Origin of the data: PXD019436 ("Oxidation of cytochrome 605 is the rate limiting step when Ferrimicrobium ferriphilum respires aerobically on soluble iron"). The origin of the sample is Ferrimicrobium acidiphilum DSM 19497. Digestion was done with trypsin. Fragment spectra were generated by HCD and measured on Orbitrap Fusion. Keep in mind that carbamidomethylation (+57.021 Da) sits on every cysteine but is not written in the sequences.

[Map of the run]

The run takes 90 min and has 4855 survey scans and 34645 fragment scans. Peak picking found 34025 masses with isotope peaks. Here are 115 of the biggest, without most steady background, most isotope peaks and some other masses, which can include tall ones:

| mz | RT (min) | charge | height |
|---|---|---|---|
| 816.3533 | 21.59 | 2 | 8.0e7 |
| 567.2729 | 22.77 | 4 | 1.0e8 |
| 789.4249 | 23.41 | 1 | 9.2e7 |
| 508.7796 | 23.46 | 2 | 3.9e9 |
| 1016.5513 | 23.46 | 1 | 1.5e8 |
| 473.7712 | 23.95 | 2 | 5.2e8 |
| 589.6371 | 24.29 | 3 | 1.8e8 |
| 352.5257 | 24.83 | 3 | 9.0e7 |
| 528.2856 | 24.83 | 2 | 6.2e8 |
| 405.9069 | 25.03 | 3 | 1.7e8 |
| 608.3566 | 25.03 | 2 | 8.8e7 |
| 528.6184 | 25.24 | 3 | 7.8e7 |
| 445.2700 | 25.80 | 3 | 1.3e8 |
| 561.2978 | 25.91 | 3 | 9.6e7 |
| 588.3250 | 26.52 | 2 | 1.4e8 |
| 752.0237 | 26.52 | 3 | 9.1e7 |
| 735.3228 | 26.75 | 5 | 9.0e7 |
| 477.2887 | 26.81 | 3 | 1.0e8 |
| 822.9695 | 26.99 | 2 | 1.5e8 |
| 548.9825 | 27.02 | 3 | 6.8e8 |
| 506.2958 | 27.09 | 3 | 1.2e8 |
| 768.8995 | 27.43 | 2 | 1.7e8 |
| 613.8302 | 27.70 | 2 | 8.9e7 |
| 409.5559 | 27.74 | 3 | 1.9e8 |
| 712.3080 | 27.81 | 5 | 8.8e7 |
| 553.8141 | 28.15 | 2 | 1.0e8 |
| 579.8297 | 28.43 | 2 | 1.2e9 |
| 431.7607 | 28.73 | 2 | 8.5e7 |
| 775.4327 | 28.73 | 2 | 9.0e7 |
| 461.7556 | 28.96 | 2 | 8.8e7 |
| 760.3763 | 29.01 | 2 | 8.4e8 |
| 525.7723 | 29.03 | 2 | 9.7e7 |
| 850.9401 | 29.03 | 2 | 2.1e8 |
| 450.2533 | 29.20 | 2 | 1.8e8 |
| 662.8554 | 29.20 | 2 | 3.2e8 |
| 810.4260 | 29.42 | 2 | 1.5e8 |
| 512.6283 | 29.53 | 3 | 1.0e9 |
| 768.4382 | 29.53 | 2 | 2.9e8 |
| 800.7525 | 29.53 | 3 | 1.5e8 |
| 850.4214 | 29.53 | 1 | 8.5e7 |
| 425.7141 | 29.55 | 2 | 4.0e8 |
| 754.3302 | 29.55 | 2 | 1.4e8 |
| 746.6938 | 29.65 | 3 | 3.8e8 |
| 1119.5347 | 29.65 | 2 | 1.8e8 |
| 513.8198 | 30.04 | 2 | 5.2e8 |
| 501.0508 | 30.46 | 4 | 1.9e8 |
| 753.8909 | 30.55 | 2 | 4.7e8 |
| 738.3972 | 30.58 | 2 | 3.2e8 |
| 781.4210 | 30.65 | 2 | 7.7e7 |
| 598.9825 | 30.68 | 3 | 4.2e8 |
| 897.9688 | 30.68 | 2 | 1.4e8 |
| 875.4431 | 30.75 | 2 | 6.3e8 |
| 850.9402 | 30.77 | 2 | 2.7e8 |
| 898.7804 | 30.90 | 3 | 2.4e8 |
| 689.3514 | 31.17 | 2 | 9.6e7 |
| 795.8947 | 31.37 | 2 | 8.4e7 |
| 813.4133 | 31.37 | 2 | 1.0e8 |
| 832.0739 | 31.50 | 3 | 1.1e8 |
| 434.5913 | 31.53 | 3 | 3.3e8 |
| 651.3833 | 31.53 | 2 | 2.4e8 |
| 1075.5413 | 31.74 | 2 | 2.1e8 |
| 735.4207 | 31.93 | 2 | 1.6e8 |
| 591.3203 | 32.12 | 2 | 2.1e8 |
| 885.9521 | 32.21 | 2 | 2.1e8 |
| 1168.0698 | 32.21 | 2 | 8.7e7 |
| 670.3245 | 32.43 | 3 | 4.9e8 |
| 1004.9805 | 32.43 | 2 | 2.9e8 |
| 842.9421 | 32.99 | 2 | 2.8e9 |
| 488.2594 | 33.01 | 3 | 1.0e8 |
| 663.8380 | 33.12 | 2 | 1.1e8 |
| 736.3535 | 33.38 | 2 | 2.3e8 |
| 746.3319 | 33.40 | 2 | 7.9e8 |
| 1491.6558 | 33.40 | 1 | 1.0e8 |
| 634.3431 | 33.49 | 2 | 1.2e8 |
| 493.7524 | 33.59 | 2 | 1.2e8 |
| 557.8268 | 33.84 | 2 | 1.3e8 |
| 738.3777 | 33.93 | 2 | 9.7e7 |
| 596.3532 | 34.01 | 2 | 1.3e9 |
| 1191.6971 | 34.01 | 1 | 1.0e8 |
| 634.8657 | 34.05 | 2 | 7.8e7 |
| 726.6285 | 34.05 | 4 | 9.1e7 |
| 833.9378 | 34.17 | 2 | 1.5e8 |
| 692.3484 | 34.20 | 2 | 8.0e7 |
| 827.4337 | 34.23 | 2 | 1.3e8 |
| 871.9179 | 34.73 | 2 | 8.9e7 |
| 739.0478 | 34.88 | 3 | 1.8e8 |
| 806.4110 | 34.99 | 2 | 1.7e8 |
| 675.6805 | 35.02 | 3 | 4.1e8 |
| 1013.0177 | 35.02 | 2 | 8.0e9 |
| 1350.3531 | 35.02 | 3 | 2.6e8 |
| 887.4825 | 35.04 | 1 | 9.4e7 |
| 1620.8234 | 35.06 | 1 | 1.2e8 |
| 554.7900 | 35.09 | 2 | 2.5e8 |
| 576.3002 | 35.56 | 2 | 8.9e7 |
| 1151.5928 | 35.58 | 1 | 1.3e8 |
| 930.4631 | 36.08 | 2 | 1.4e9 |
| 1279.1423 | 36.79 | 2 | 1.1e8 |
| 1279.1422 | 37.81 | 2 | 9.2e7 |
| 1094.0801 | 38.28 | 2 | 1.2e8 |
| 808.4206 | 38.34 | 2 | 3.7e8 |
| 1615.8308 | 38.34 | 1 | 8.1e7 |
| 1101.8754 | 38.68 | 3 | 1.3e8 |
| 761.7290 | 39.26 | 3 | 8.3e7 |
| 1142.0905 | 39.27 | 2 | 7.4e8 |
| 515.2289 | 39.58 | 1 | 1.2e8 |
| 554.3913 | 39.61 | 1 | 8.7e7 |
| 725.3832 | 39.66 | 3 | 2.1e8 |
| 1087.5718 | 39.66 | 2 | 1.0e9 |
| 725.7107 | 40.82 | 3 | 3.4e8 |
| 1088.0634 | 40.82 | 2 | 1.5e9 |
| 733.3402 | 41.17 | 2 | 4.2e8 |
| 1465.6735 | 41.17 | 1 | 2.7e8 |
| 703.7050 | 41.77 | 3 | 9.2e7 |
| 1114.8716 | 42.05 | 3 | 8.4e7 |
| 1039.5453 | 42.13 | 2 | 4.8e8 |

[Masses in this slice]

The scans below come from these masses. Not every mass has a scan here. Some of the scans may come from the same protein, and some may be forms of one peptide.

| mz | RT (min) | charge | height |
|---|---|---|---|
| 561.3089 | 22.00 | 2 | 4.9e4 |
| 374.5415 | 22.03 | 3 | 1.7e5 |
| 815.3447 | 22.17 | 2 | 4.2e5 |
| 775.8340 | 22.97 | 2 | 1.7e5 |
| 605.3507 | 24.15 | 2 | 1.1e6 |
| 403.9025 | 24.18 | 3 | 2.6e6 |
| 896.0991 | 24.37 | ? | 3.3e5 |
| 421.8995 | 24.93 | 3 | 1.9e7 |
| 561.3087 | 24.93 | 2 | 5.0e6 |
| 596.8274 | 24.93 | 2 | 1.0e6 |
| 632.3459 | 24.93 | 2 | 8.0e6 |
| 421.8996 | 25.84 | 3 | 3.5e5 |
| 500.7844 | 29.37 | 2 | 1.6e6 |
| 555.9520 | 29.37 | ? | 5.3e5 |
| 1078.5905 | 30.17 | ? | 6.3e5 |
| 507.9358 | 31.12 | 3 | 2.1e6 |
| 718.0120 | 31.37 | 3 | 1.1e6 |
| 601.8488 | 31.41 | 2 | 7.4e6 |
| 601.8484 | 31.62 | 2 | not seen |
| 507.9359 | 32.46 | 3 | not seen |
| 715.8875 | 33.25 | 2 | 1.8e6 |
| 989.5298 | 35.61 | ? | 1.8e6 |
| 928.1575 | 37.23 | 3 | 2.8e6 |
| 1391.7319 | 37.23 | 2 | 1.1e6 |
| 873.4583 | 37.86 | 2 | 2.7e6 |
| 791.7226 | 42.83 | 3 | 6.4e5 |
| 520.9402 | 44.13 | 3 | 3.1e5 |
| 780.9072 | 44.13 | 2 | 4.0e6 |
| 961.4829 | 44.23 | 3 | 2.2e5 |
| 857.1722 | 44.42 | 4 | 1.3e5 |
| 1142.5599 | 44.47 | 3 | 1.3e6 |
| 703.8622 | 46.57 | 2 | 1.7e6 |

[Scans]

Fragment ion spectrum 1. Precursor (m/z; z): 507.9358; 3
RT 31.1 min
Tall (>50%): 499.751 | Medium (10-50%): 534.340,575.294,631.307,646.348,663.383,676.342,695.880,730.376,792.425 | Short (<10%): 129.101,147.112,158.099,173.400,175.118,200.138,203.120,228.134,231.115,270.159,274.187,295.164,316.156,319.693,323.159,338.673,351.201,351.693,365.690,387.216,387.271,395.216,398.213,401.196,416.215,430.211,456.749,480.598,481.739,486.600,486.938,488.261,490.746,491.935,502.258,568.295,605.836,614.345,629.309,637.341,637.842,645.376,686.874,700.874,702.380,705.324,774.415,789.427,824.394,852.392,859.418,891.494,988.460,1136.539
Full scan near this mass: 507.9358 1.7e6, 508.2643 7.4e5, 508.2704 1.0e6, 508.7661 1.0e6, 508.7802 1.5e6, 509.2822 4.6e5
Peptide matches: {"MVRPM[Oxidation]VEEFLVR": "99%"}
Peak labels:
175.118 → y1
203.120 → a2
231.115 → b2
274.187 → y2
316.156 → b5²⁺
365.690 → b6²⁺
387.216 → b3
387.271 → y3
401.196 → RPM[Oxidation] internal
430.211 → b7²⁺
486.600 → prec-CH4SO³⁺
486.938 → prec-CH4SO³⁺ 13C
502.258 → prec-NH3³⁺
534.340 → y4
568.295 → y9²⁺
614.345 → y10-CH4SO²⁺
631.307 → b5
637.341 → y10-H2O²⁺
637.842 → y10-H2O²⁺ 13C
645.376 → y5-H2O
646.348 → y10²⁺
663.383 → y5
686.874 → y11-H2O²⁺
695.880 → y11²⁺
702.380 → a6
730.376 → b6
774.415 → y6-H2O
792.425 → y6
859.418 → b7
891.494 → y7
988.460 → b8
Further peaks fit a co-eluting peptide: NLLTSHGFK/2 at m/z 508.78, with y1 147.112, b2 228.134, y3 351.201, y4 488.261, y5 575.294, y6 676.342, y7 789.427

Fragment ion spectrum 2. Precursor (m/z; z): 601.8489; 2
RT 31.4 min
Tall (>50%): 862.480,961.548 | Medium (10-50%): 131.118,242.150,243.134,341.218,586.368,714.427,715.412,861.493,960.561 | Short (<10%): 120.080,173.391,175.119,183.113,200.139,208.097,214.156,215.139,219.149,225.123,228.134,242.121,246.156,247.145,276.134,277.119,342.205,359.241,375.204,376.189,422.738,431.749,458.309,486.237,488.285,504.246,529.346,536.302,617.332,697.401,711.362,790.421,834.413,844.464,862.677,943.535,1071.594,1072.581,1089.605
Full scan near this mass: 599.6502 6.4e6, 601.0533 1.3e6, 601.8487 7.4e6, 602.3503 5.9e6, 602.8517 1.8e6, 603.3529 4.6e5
Peptide matches: {"IQVFQ[Deamidated]GAVIAR": "99%"}
Peak labels:
120.080 → imm. F
175.119 → y1
200.139 → QV-CO internal
214.156 → a2
219.149 → VF-CO internal
225.123 → b2-NH3
228.134 → QV internal
242.150 → b2
246.156 → y2
247.145 → VF internal
277.119 → FQ[Deamidated] internal
341.218 → b3
359.241 → y3
375.204 → QVF internal
376.189 → VFQ[Deamidated] internal
458.309 → y4
488.285 → b4
504.246 → QVFQ[Deamidated] internal
529.346 → y5
586.368 → y6
617.332 → b5
715.412 → y7
844.464 → b8
862.480 → y8
961.548 → y9
1072.581 → y10-NH3
1089.605 → y10

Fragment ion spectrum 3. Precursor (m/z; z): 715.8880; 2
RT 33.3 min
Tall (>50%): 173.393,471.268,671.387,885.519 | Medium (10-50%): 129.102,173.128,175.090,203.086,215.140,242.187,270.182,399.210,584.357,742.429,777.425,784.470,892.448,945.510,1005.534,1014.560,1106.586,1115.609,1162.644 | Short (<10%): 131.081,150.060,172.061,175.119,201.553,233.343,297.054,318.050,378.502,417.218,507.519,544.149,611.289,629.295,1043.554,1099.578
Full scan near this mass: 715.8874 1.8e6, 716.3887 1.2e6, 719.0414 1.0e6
Peptide matches: {"AMLTETISIPGAAR": "99%"}
Peak labels:
175.090 → a2
175.119 → y1
203.086 → b2
215.140 → LT internal
399.210 → b4-H2O
417.218 → b4
471.268 → y5
584.357 → y6
629.295 → b6-H2O
671.387 → y7
784.470 → y8
885.519 → y9
1014.560 → y10
1115.609 → y11

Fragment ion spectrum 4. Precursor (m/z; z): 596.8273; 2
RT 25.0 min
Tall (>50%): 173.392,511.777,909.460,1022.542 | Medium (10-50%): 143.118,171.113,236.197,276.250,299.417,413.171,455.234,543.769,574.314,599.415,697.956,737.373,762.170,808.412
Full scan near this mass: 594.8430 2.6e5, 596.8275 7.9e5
Peptide matches: {"AVLTAYHYVR": "99%"}
Peak labels:
143.118 → a2
171.113 → b2
455.234 → y7²⁺
511.777 → y8²⁺
574.314 → y4
737.373 → y5
808.412 → y6
909.460 → y7
1022.542 → y8

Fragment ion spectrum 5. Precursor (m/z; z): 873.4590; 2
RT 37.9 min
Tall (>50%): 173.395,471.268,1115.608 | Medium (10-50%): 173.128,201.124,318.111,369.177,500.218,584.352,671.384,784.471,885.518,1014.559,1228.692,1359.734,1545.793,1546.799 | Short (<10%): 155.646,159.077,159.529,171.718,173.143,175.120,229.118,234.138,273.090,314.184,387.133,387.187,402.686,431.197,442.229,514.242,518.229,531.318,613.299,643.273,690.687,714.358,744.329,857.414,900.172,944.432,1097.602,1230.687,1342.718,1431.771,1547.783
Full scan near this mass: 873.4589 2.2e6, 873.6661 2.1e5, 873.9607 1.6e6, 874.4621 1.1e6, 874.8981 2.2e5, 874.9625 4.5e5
Compared with scan 3, this peptide measures about 315.14 Da heavier. Shared peaks include that scan's y1, y5, y6, y7, y8, y9, y10 and y11. Shifted by that mass: scan 3's b2 to 518.229 (b5 here).
Peptide matches: {"SIN[Deamidated]AMLTETISIPGAAR": "95%"}
Peak labels:
173.128 → a2
175.120 → y1
201.124 → b2
229.118 → IN[Deamidated] internal
318.111 → N[Deamidated]AM internal
369.177 → b4-H2O
387.187 → b4
431.197 → IN[Deamidated]AM internal
471.268 → y5
500.218 → b5-H2O
518.229 → b5
584.352 → y6
613.299 → b6-H2O
671.384 → y7
784.471 → y8
885.518 → y9
944.432 → b9-H2O
1014.559 → y10
1097.602 → y11-H2O
1115.608 → y11
1228.692 → y12
1342.718 → y13-NH3
1359.734 → y13
1545.793 → y15
1546.799 → y15 13C

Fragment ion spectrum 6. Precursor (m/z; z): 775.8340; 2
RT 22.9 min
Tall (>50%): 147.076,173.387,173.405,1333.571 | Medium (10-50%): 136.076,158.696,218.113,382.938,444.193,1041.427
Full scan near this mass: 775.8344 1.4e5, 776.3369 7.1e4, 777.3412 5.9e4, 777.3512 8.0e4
Peptide matches: {"DAIDGHTTTEYEAQ": "60%", "something unlisted": "40%"}
Peak labels:
136.076 → imm. Y
147.076 → y1
218.113 → y2
1333.571 → b12

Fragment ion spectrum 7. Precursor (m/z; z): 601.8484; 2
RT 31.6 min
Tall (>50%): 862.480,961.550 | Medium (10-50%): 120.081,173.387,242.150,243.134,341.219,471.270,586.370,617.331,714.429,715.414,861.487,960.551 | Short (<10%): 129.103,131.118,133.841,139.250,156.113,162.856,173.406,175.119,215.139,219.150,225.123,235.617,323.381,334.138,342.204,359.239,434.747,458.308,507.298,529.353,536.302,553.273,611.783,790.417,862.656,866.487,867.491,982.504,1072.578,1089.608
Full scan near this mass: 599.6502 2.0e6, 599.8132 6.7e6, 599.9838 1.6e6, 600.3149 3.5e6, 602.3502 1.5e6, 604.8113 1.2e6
Same precursor as scan 2 and at about the same time. Shared peaks include that scan's y3, y4, y5, y6, y7, y8, y9 and y10.
Peptide matches: {"IQVFQ[Deamidated]GAVIAR": "98%"}
Peak labels:
120.081 → imm. F
175.119 → y1
225.123 → b2-NH3
242.150 → b2
334.138 → FQ[Deamidated]G internal
341.219 → b3
359.239 → y3
458.308 → y4
529.353 → y5
586.370 → y6
617.331 → b5
715.414 → y7
862.480 → y8
961.550 → y9
1072.578 → y10-NH3
1089.608 → y10

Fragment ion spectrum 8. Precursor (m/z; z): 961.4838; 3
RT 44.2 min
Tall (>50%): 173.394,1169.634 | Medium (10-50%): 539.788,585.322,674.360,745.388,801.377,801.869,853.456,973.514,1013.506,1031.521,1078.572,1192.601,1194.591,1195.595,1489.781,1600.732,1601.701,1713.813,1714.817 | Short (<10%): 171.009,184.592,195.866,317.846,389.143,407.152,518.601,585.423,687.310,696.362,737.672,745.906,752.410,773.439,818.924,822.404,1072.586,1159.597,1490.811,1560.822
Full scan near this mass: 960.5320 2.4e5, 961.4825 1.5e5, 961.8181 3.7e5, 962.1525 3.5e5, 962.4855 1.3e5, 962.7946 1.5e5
Peptide matches: {"EVAPLHDPTAYQYDIPVAEVAELWR": "90%"}
Peak labels:
585.322 → y10²⁺
674.360 → y5
773.439 → y6
973.514 → y8
1013.506 → b10-H2O
1031.521 → b10
1072.586 → y9
1169.634 → y10
1194.591 → b11
1195.595 → b11 13C
1560.822 → y13
1600.732 → b14
1713.813 → b15
1714.817 → b15 13C

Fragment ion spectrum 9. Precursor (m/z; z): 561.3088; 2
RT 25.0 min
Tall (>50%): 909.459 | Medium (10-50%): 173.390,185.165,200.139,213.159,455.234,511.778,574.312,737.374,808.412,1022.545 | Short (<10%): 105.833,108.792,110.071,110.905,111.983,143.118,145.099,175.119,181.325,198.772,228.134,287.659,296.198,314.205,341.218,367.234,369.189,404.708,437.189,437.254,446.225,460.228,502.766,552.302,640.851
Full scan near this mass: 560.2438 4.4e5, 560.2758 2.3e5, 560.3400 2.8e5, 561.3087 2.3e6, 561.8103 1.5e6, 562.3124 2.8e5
Compared with scan 4, the neutral mass is about 71.04 Da lighter. The two peak together, so the shorter may have broken off the longer in the ion source. Recurring here: scan 4's y4, y5, y6, y7, y7²⁺, y8 and y8²⁺.
Peptide matches: {"VLTAYHYVR": "99%"}
Peak labels:
110.071 → imm. H
175.119 → y1
185.165 → a2
213.159 → b2
287.659 → y4²⁺
296.198 → b3-H2O
314.205 → b3
367.234 → b4-H2O
369.189 → y5²⁺
404.708 → y6²⁺
437.254 → y3
446.225 → y7-H2O²⁺
455.234 → y7²⁺
502.766 → y8-H2O²⁺
511.778 → y8²⁺
552.302 → prec-H2O²⁺
574.312 → y4
737.374 → y5
808.412 → y6
909.459 → y7
1022.545 → y8

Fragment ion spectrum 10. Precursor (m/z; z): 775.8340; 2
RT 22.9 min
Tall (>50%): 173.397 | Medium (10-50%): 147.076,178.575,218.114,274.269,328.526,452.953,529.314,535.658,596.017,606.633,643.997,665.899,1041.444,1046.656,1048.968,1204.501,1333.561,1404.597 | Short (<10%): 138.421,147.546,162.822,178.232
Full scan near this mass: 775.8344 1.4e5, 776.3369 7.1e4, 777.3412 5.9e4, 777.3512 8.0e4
Peptide matches: {"DAIDGHTTTEYEAQ": "90%"}
Peak labels:
147.076 → y1
218.114 → y2
1041.444 → b10
1204.501 → b11
1333.561 → b12
1404.597 → b13

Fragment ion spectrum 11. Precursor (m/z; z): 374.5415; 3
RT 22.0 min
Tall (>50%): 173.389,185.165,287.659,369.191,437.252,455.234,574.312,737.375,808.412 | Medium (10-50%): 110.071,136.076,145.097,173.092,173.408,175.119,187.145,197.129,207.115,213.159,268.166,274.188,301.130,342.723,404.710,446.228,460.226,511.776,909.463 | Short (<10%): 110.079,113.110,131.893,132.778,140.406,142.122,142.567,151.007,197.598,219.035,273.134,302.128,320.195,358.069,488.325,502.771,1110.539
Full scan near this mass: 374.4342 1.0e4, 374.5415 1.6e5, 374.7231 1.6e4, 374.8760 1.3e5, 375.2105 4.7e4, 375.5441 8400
Same neutral mass as scan 9, in a different charge state, but 3 min earlier. Shared peaks include scan 9's y4²⁺, y5, y5²⁺, y6, y6²⁺, y7, y7²⁺ and y8²⁺.
Peptide matches: {"VLTAYHYVR": "99%"}
Peak labels:
110.071 → imm. H
136.076 → imm. Y
145.097 → TA-CO internal
173.092 → TA internal
175.119 → y1
185.165 → a2
213.159 → b2
273.134 → YH-CO internal
274.188 → y2
287.659 → y4²⁺
301.130 → YH internal
369.191 → y5²⁺
404.710 → y6²⁺
437.252 → y3
446.228 → y7-H2O²⁺
455.234 → y7²⁺
502.771 → y8-H2O²⁺
511.776 → y8²⁺
574.312 → y4
737.375 → y5
808.412 → y6
909.463 → y7

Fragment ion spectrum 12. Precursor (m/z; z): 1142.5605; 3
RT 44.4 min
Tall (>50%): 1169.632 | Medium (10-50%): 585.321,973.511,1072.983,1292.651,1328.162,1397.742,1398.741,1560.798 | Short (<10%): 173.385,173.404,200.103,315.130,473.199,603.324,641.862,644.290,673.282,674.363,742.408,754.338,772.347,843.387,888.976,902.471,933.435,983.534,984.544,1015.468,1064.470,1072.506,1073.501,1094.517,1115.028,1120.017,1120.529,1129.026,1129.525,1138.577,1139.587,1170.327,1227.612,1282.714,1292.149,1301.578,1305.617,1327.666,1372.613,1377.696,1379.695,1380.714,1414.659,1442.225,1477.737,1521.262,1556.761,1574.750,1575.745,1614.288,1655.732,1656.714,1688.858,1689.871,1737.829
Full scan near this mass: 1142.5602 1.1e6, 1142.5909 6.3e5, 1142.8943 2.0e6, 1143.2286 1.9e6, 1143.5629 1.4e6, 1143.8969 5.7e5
Against scan 8, the neutral mass is about 543.23 Da heavier. Recurring here: scan 8's y5, y8, y10, y10²⁺ and y13. Shifted by that mass: that scan's b10 to 1574.750 (b16 here).
Peptide matches: {"AQDASAEVAPLHDPTAYQYDIPVAEVAELWR": "99%"}
Peak labels:
200.103 → b2
315.130 → b3
473.199 → b5
585.321 → y10²⁺
603.324 → y4
641.862 → y11²⁺
673.282 → b7
674.363 → y5
754.338 → b8-H2O
772.347 → b8
843.387 → b9
902.471 → y7
933.435 → b18²⁺
973.511 → y8
1120.017 → b21-H2O²⁺
1129.026 → b21²⁺
1129.525 → b21²⁺ 13C
1169.632 → y10
1282.714 → y11
1292.149 → y22²⁺
1292.651 → y22²⁺ 13C
1305.617 → b13
1327.666 → y23²⁺
1328.162 → y23²⁺ 13C
1380.714 → y12-NH3
1397.742 → y12
1398.741 → y12 13C
1560.798 → y13
1574.750 → b16
1575.745 → b16 13C
1688.858 → y14
1689.871 → y14 13C

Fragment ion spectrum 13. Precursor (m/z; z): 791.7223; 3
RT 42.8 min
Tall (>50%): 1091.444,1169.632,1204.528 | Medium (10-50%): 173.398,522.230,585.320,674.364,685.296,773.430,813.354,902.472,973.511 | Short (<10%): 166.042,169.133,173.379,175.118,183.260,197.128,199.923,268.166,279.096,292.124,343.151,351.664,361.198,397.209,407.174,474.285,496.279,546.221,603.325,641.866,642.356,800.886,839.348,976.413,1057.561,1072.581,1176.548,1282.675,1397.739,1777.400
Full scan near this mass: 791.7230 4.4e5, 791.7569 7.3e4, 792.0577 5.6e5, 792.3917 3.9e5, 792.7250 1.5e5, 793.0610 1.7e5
Against scan 8, the neutral mass is about 509.28 Da lighter. Recurring here: that scan's y5, y6, y8, y9, y10 and y10²⁺. Moved by the same mass: scan 8's b10 to 522.230 (b5 here), b11 to 685.296 (b6 here), b14 to 1091.444 (b9 here), b15 to 1204.528 (b10 here).
Peptide matches: {"HDPTAYQYDIPVAEVAELWR": "99%"}
Peak labels:
169.133 → PV-CO internal
175.118 → y1
197.128 → PV internal
268.166 → PVA internal
279.096 → YD internal
343.151 → b6²⁺
361.198 → y2
397.209 → PVAE internal
474.285 → y3
496.279 → PVAEV internal
522.230 → b5
546.221 → b9²⁺
585.320 → y10²⁺
603.325 → y4
641.866 → y11²⁺
674.364 → y5
685.296 → b6
773.430 → y6
813.354 → b7
902.472 → y7
973.511 → y8
976.413 → b8
1072.581 → y9
1091.444 → b9
1169.632 → y10
1204.528 → b10
1397.739 → y12

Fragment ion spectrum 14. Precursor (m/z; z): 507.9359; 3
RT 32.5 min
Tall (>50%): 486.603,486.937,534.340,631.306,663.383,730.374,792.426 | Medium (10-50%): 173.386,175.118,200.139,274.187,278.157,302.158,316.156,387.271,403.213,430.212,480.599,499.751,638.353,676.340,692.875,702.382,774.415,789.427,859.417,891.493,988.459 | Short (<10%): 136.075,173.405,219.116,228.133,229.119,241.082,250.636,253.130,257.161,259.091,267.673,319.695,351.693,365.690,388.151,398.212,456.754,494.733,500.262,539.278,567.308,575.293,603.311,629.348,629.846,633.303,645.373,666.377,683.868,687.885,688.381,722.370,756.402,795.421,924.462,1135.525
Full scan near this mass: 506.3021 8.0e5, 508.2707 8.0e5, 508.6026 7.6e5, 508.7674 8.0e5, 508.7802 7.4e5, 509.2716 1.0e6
Same precursor as scan 1. A modification may sit on another residue here, which would move the fragments between the two sites. Recurring here: that scan's b8, y1, y2, y3, y4, y5, y6 and y7.
Peptide matches: {"M[Oxidation]VRPMVEEFLVR": "99%"}
Peak labels:
175.118 → y1
219.116 → a2
229.119 → VE internal
241.082 → EE-H2O internal
250.636 → b4²⁺
257.161 → y2-NH3
259.091 → EE internal
267.673 → y4²⁺
274.187 → y2
316.156 → b5²⁺
365.690 → b6²⁺
387.271 → y3
403.213 → b3
430.212 → b7²⁺
486.603 → prec-CH4SO³⁺
486.937 → prec-CH4SO³⁺ 13C
494.733 → b8²⁺
500.262 → b4
534.340 → y4
567.308 → b5-CH4SO
603.311 → a5
629.348 → y10-H2O²⁺
629.846 → y10-H2O²⁺ 13C
631.306 → b5
638.353 → y10²⁺
645.373 → y5-H2O
663.383 → y5
666.377 → b6-CH4SO
687.885 → y11²⁺
688.381 → y11²⁺ 13C
702.382 → a6
730.374 → b6
774.415 → y6-H2O
792.426 → y6
795.421 → b7-CH4SO
859.417 → b7
891.493 → y7
924.462 → b8-CH4SO
988.459 → b8
1135.525 → b9

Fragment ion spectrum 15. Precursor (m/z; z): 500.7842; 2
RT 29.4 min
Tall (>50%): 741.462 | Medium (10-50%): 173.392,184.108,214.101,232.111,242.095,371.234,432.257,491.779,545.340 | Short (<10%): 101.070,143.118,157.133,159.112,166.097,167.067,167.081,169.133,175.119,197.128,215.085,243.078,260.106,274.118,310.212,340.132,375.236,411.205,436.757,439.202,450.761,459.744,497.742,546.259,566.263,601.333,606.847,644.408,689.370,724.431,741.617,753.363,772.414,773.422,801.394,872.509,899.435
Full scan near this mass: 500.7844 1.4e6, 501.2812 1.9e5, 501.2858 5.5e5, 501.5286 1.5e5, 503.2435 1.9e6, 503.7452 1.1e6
Peptide matches: {"QMPVLGSIR": "99%"}
Peak labels:
101.070 → a1
169.133 → PV-CO internal
175.119 → y1
197.128 → PV internal
232.111 → a2
242.095 → b2-H2O
243.078 → b2-NH3
260.106 → b2
310.212 → PVL internal
340.132 → b3-NH3
371.234 → y7²⁺
375.236 → y3
432.257 → y4
436.757 → y8²⁺
439.202 → b4-NH3
491.779 → prec-H2O²⁺
545.340 → y5
644.408 → y6
724.431 → y7-NH3
741.462 → y7
872.509 → y8

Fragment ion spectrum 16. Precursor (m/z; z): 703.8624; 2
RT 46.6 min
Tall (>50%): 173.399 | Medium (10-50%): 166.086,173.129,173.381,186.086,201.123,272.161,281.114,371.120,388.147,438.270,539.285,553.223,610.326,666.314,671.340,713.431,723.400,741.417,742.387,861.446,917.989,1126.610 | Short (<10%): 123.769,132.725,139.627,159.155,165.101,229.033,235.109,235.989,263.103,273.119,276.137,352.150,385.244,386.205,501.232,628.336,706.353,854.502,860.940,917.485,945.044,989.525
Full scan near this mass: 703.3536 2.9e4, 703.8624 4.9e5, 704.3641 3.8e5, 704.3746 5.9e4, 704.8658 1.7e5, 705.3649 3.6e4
Peptide matches: {"SLALADGLLSNADF": "99%"}
Peak labels:
166.086 → y1
173.129 → a2
186.086 → NA internal
201.123 → b2
263.103 → y2-H2O
272.161 → b3
273.119 → SNA internal
281.114 → y2
352.150 → y3
385.244 → b4
386.205 → LSNA internal
388.147 → SNAD internal
438.270 → b5-H2O
553.223 → y5
610.326 → b7-H2O
628.336 → b7
666.314 → y6
723.400 → b8-H2O
741.417 → b8
854.502 → b9
1126.610 → b12

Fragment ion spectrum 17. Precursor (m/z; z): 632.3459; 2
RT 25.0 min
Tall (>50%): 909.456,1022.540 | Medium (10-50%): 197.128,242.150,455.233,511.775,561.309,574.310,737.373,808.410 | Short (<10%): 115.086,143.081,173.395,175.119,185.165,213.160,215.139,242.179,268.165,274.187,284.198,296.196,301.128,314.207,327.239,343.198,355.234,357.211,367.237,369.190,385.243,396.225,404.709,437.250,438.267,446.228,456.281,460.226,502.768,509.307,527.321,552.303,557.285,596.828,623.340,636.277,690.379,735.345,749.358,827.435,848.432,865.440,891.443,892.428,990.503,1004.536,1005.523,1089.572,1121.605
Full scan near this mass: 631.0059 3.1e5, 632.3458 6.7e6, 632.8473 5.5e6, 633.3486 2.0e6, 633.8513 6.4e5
Relative to scan 4, the neutral mass is about 71.04 Da heavier. The two peak together, so the shorter may have broken off the longer in the ion source. The peaks in common include that scan's y4, y5, y6, y7, y7²⁺, y8 and y8²⁺. Moved by the same mass: that scan's b2 to 242.150 (b3 here).
Peptide matches: {"AAVLTAYHYVR": "99%"}
Peak labels:
115.086 → a2
143.081 → b2
175.119 → y1
185.165 → VL-CO internal
197.128 → LT-H2O internal
213.160 → VL internal
215.139 → LT internal
242.150 → b3
274.187 → y2
284.198 → AVL internal
296.196 → VLT-H2O internal
301.128 → YH internal
314.207 → VLT internal
327.239 → a4
355.234 → b4
369.190 → y5²⁺
385.243 → AVLT internal
404.709 → y6²⁺
437.250 → y3
438.267 → b5-H2O
446.228 → y7-H2O²⁺
455.233 → y7²⁺
456.281 → b5
502.768 → y8-H2O²⁺
509.307 → b6-H2O
511.775 → y8²⁺
527.321 → b6
552.303 → y9-H2O²⁺
557.285 → y4-NH3
561.309 → y9²⁺
574.310 → y4
596.828 → y10²⁺
623.340 → prec-H2O²⁺
690.379 → b7
737.373 → y5
808.410 → y6
827.435 → b8
891.443 → y7-H2O
892.428 → y7-NH3
909.456 → y7
990.503 → b9
1004.536 → y8-H2O
1005.523 → y8-NH3
1022.540 → y8
1089.572 → b10
1121.605 → y9

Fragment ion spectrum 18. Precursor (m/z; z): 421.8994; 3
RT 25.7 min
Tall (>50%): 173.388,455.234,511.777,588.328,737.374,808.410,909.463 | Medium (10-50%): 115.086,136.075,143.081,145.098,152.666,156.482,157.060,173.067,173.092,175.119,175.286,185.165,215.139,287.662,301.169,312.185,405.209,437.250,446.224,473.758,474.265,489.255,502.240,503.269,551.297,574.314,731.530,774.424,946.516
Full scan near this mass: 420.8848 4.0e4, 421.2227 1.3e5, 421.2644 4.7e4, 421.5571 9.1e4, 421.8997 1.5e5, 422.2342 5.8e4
Same neutral mass as scan 17, at another charge. Recurring here: scan 17's y1, y3, y4, y5, y6, y7, y7²⁺ and y8²⁺.
Peptide matches: {"AAVLTAYHYVR": "99%"}
Peak labels:
115.086 → a2
136.075 → imm. Y
143.081 → b2
145.098 → TA-CO internal
173.092 → TA internal
175.119 → y1
215.139 → LT internal
287.662 → y4²⁺
437.250 → y3
446.224 → y7-H2O²⁺
455.234 → y7²⁺
503.269 → y8-NH3²⁺
511.777 → y8²⁺
574.314 → y4
737.374 → y5
808.410 → y6
909.463 → y7

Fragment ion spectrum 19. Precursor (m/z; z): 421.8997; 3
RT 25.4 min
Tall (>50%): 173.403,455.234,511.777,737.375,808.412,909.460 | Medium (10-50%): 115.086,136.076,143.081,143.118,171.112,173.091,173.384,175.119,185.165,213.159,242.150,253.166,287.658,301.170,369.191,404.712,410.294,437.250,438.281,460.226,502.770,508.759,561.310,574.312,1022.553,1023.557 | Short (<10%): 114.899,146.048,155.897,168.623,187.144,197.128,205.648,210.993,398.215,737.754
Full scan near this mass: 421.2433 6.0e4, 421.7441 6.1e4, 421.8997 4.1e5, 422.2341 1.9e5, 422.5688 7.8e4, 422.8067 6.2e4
Same neutral mass as scan 17, in a different charge state and at about the same time. Shared peaks include scan 17's y5²⁺, y6, y6²⁺, y7, y7²⁺, y8, y8²⁺ and y9²⁺.
Peptide matches: {"AAVLTAYHYVR": "99%"}
Peak labels:
115.086 → a2
136.076 → imm. Y
143.081 → b2
143.118 → AV-CO internal
171.112 → AV internal
173.091 → TA internal
175.119 → y1
185.165 → VL-CO internal
213.159 → VL internal
242.150 → b3
287.658 → y4²⁺
369.191 → y5²⁺
404.712 → y6²⁺
437.250 → y3
455.234 → y7²⁺
502.770 → y8-H2O²⁺
511.777 → y8²⁺
561.310 → y9²⁺
574.312 → y4
737.375 → y5
808.412 → y6
909.460 → y7
1022.553 → y8

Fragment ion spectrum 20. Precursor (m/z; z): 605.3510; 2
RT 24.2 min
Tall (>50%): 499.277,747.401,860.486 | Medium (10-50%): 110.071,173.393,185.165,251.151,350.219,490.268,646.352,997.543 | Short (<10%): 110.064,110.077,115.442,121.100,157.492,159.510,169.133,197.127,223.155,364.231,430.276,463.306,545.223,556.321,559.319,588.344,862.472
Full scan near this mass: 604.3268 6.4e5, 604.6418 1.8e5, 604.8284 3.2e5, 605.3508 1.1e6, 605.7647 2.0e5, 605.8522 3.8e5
Peptide matches: {"VIHLTSEVVGR": "99%"}
Peak labels:
110.071 → imm. H
185.165 → a2
223.155 → IH-CO internal
251.151 → IH internal
350.219 → b3
430.276 → y4
463.306 → b4
490.268 → y9-H2O²⁺
499.277 → y9²⁺
559.319 → y5
646.352 → y6
747.401 → y7
860.486 → y8
997.543 → y9

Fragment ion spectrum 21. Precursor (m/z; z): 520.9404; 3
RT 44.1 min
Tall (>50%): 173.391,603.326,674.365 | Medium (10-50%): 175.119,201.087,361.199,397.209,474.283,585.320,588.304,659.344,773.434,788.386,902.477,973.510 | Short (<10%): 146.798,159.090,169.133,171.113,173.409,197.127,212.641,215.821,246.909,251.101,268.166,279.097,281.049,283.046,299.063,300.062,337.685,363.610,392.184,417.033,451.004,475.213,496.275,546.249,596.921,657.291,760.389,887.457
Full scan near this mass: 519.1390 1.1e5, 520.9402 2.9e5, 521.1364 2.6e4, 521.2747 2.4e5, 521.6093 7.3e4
Against scan 13, the neutral mass is about 812.35 Da lighter. Shared peaks include that scan's y2, y3, y4, y5, y6, y7, y8 and y10²⁺. Shifted by that mass: scan 13's b9 to 279.097 (b2 here), b10 to 392.184 (b3 here).
Peptide matches: {"YDIPVAEVAELWR": "99%"}
Peak labels:
159.090 → imm. W
169.133 → PV-CO internal
171.113 → VA internal
175.119 → y1
197.127 → PV internal
201.087 → AE internal
251.101 → a2
268.166 → PVA internal
279.097 → b2
337.685 → y5²⁺
361.199 → y2
392.184 → b3
397.209 → PVAE internal
474.283 → y3
496.275 → PVAEV internal
585.320 → y10²⁺
588.304 → b5
603.326 → y4
659.344 → b6
674.365 → y5
760.389 → a7
773.434 → y6
788.386 → b7
887.457 → b8
902.477 → y7
973.510 → y8

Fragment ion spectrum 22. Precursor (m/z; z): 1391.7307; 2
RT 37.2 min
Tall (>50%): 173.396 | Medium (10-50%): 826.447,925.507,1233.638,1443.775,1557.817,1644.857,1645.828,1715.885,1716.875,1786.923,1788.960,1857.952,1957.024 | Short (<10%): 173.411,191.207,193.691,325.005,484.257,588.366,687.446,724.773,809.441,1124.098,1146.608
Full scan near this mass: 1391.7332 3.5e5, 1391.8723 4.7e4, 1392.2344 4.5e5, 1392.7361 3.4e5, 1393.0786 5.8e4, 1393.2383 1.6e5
Peptide matches: {"TLQAGGAQVVAAASNPLSTQDDVAASLVK": "90%"}
Peak labels:
588.366 → y6
687.446 → y7
826.447 → b9
925.507 → b10
1146.608 → y11
1233.638 → y12
1443.775 → y14
1557.817 → y15
1644.857 → y16
1715.885 → y17
1716.875 → y17 13C
1786.923 → y18
1857.952 → y19
1957.024 → y20

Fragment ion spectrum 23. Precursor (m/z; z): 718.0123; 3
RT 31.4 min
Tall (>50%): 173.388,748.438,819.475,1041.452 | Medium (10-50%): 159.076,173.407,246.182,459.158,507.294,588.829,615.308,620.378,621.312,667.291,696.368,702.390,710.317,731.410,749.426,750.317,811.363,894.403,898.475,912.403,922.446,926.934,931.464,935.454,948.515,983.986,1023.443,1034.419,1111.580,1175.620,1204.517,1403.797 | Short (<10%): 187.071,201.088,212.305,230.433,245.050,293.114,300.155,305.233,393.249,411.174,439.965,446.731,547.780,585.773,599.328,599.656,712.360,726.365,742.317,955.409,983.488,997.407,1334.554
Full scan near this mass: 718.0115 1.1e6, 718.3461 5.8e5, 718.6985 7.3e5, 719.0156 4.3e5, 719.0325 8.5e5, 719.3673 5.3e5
Relative to scan 10, this peptide measures about 601.36 Da heavier. Recurring here: scan 10's b10 and b11. Moved by the same mass: scan 10's y1 to 748.438 (y6 here), y2 to 819.475 (y7 here).
Peptide matches: {"DAIDGHTTTEYEAQINFVK": "99%"}
Peak labels:
159.076 → a2
187.071 → b2
201.088 → EA internal
246.182 → y2
293.114 → EY internal
300.155 → b3
393.249 → y3
507.294 → y4
547.780 → y9-NH3²⁺
620.378 → y5
667.291 → b12²⁺
710.317 → b7
731.410 → y6-NH3
748.438 → y6
811.363 → b8
819.475 → y7
894.403 → b9-H2O
912.403 → b9
926.934 → y16²⁺
948.515 → y8
983.488 → y17²⁺
983.986 → y17²⁺ 13C
1023.443 → b10-H2O
1041.452 → b10
1111.580 → y9
1204.517 → b11

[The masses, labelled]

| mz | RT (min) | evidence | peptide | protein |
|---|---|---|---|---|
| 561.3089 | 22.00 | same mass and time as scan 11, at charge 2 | VLTAYHYVR | Lipoprotein LprG (A0A0D8FUR9) |
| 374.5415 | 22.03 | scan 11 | VLTAYHYVR | Lipoprotein LprG (A0A0D8FUR9) |
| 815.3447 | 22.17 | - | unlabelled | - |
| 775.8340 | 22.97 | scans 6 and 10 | DAIDGHTTTEYEAQ | Lipoprotein LprG (A0A0D8FUR9) |
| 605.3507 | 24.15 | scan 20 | VIHLTSEVVGR | trpE |
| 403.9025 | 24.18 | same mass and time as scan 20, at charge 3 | VIHLTSEVVGR | trpE |
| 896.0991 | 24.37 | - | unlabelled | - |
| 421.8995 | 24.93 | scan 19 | AAVLTAYHYVR | Lipoprotein LprG (A0A0D8FUR9) |
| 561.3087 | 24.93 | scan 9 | VLTAYHYVR | Lipoprotein LprG (A0A0D8FUR9) |
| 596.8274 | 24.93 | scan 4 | AVLTAYHYVR | Lipoprotein LprG (A0A0D8FUR9) |
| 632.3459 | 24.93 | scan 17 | AAVLTAYHYVR | Lipoprotein LprG (A0A0D8FUR9) |
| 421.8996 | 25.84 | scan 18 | AAVLTAYHYVR | Lipoprotein LprG (A0A0D8FUR9) |
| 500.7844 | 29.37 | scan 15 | QMPVLGSIR | ahcY |
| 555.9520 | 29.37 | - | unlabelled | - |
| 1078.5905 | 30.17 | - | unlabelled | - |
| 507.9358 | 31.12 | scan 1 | MVRPM[Oxidation]VEEFLVR | ahcY |
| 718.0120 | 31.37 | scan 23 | DAIDGHTTTEYEAQINFVK | Lipoprotein LprG (A0A0D8FUR9) |
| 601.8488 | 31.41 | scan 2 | IQVFQ[Deamidated]GAVIAR | rplS |
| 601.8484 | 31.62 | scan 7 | IQVFQ[Deamidated]GAVIAR | rplS |
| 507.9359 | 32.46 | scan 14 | M[Oxidation]VRPMVEEFLVR | ahcY |
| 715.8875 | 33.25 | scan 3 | AMLTETISIPGAAR | Lipoprotein LprG (A0A0D8FUR9) |
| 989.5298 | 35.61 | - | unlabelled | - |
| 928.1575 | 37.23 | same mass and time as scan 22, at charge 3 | TLQAGGAQVVAAASNPLSTQDDVAASLVK | ahcY |
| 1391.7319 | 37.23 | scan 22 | TLQAGGAQVVAAASNPLSTQDDVAASLVK | ahcY |
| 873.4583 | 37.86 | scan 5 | SIN[Deamidated]AMLTETISIPGAAR | Lipoprotein LprG (A0A0D8FUR9) |
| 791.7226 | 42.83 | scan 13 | HDPTAYQYDIPVAEVAELWR | gndA |
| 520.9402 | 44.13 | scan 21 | YDIPVAEVAELWR | gndA |
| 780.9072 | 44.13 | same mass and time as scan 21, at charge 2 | YDIPVAEVAELWR | gndA |
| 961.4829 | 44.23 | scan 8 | EVAPLHDPTAYQYDIPVAEVAELWR | gndA |
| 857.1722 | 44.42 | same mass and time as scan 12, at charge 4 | AQDASAEVAPLHDPTAYQYDIPVAEVAELWR | gndA |
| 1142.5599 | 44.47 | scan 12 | AQDASAEVAPLHDPTAYQYDIPVAEVAELWR | gndA |
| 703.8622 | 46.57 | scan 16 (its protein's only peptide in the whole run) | SLALADGLLSNADF | cysA1 (rests on one peptide) |

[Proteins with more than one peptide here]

- Scans 1, 14, 15 and 22: 3 peptides of Adenosylhomocysteinase (ahcY, A0A0D8FXT6). These scans cover residues 24-32, 62-90 and 316-327 of its 425 residues.
- Scans 3, 4, 5, 9, 10, 11, 17, 18, 19 and 23: 7 peptides of Lipoprotein LprG (FEAC_11590, A0A0D8FUR9). These scans cover residues 42-52, 89-105 and 182-200 of its 305 residues. Scan 6 may belong here too.
- Scans 8, 12, 13 and 21: 4 peptides of 6-phosphogluconate dehydrogenase, NADP(+)-dependent, decarboxylating (gndA, A0A0D8FRN7). These scans cover residues 217-247 of its 337 residues.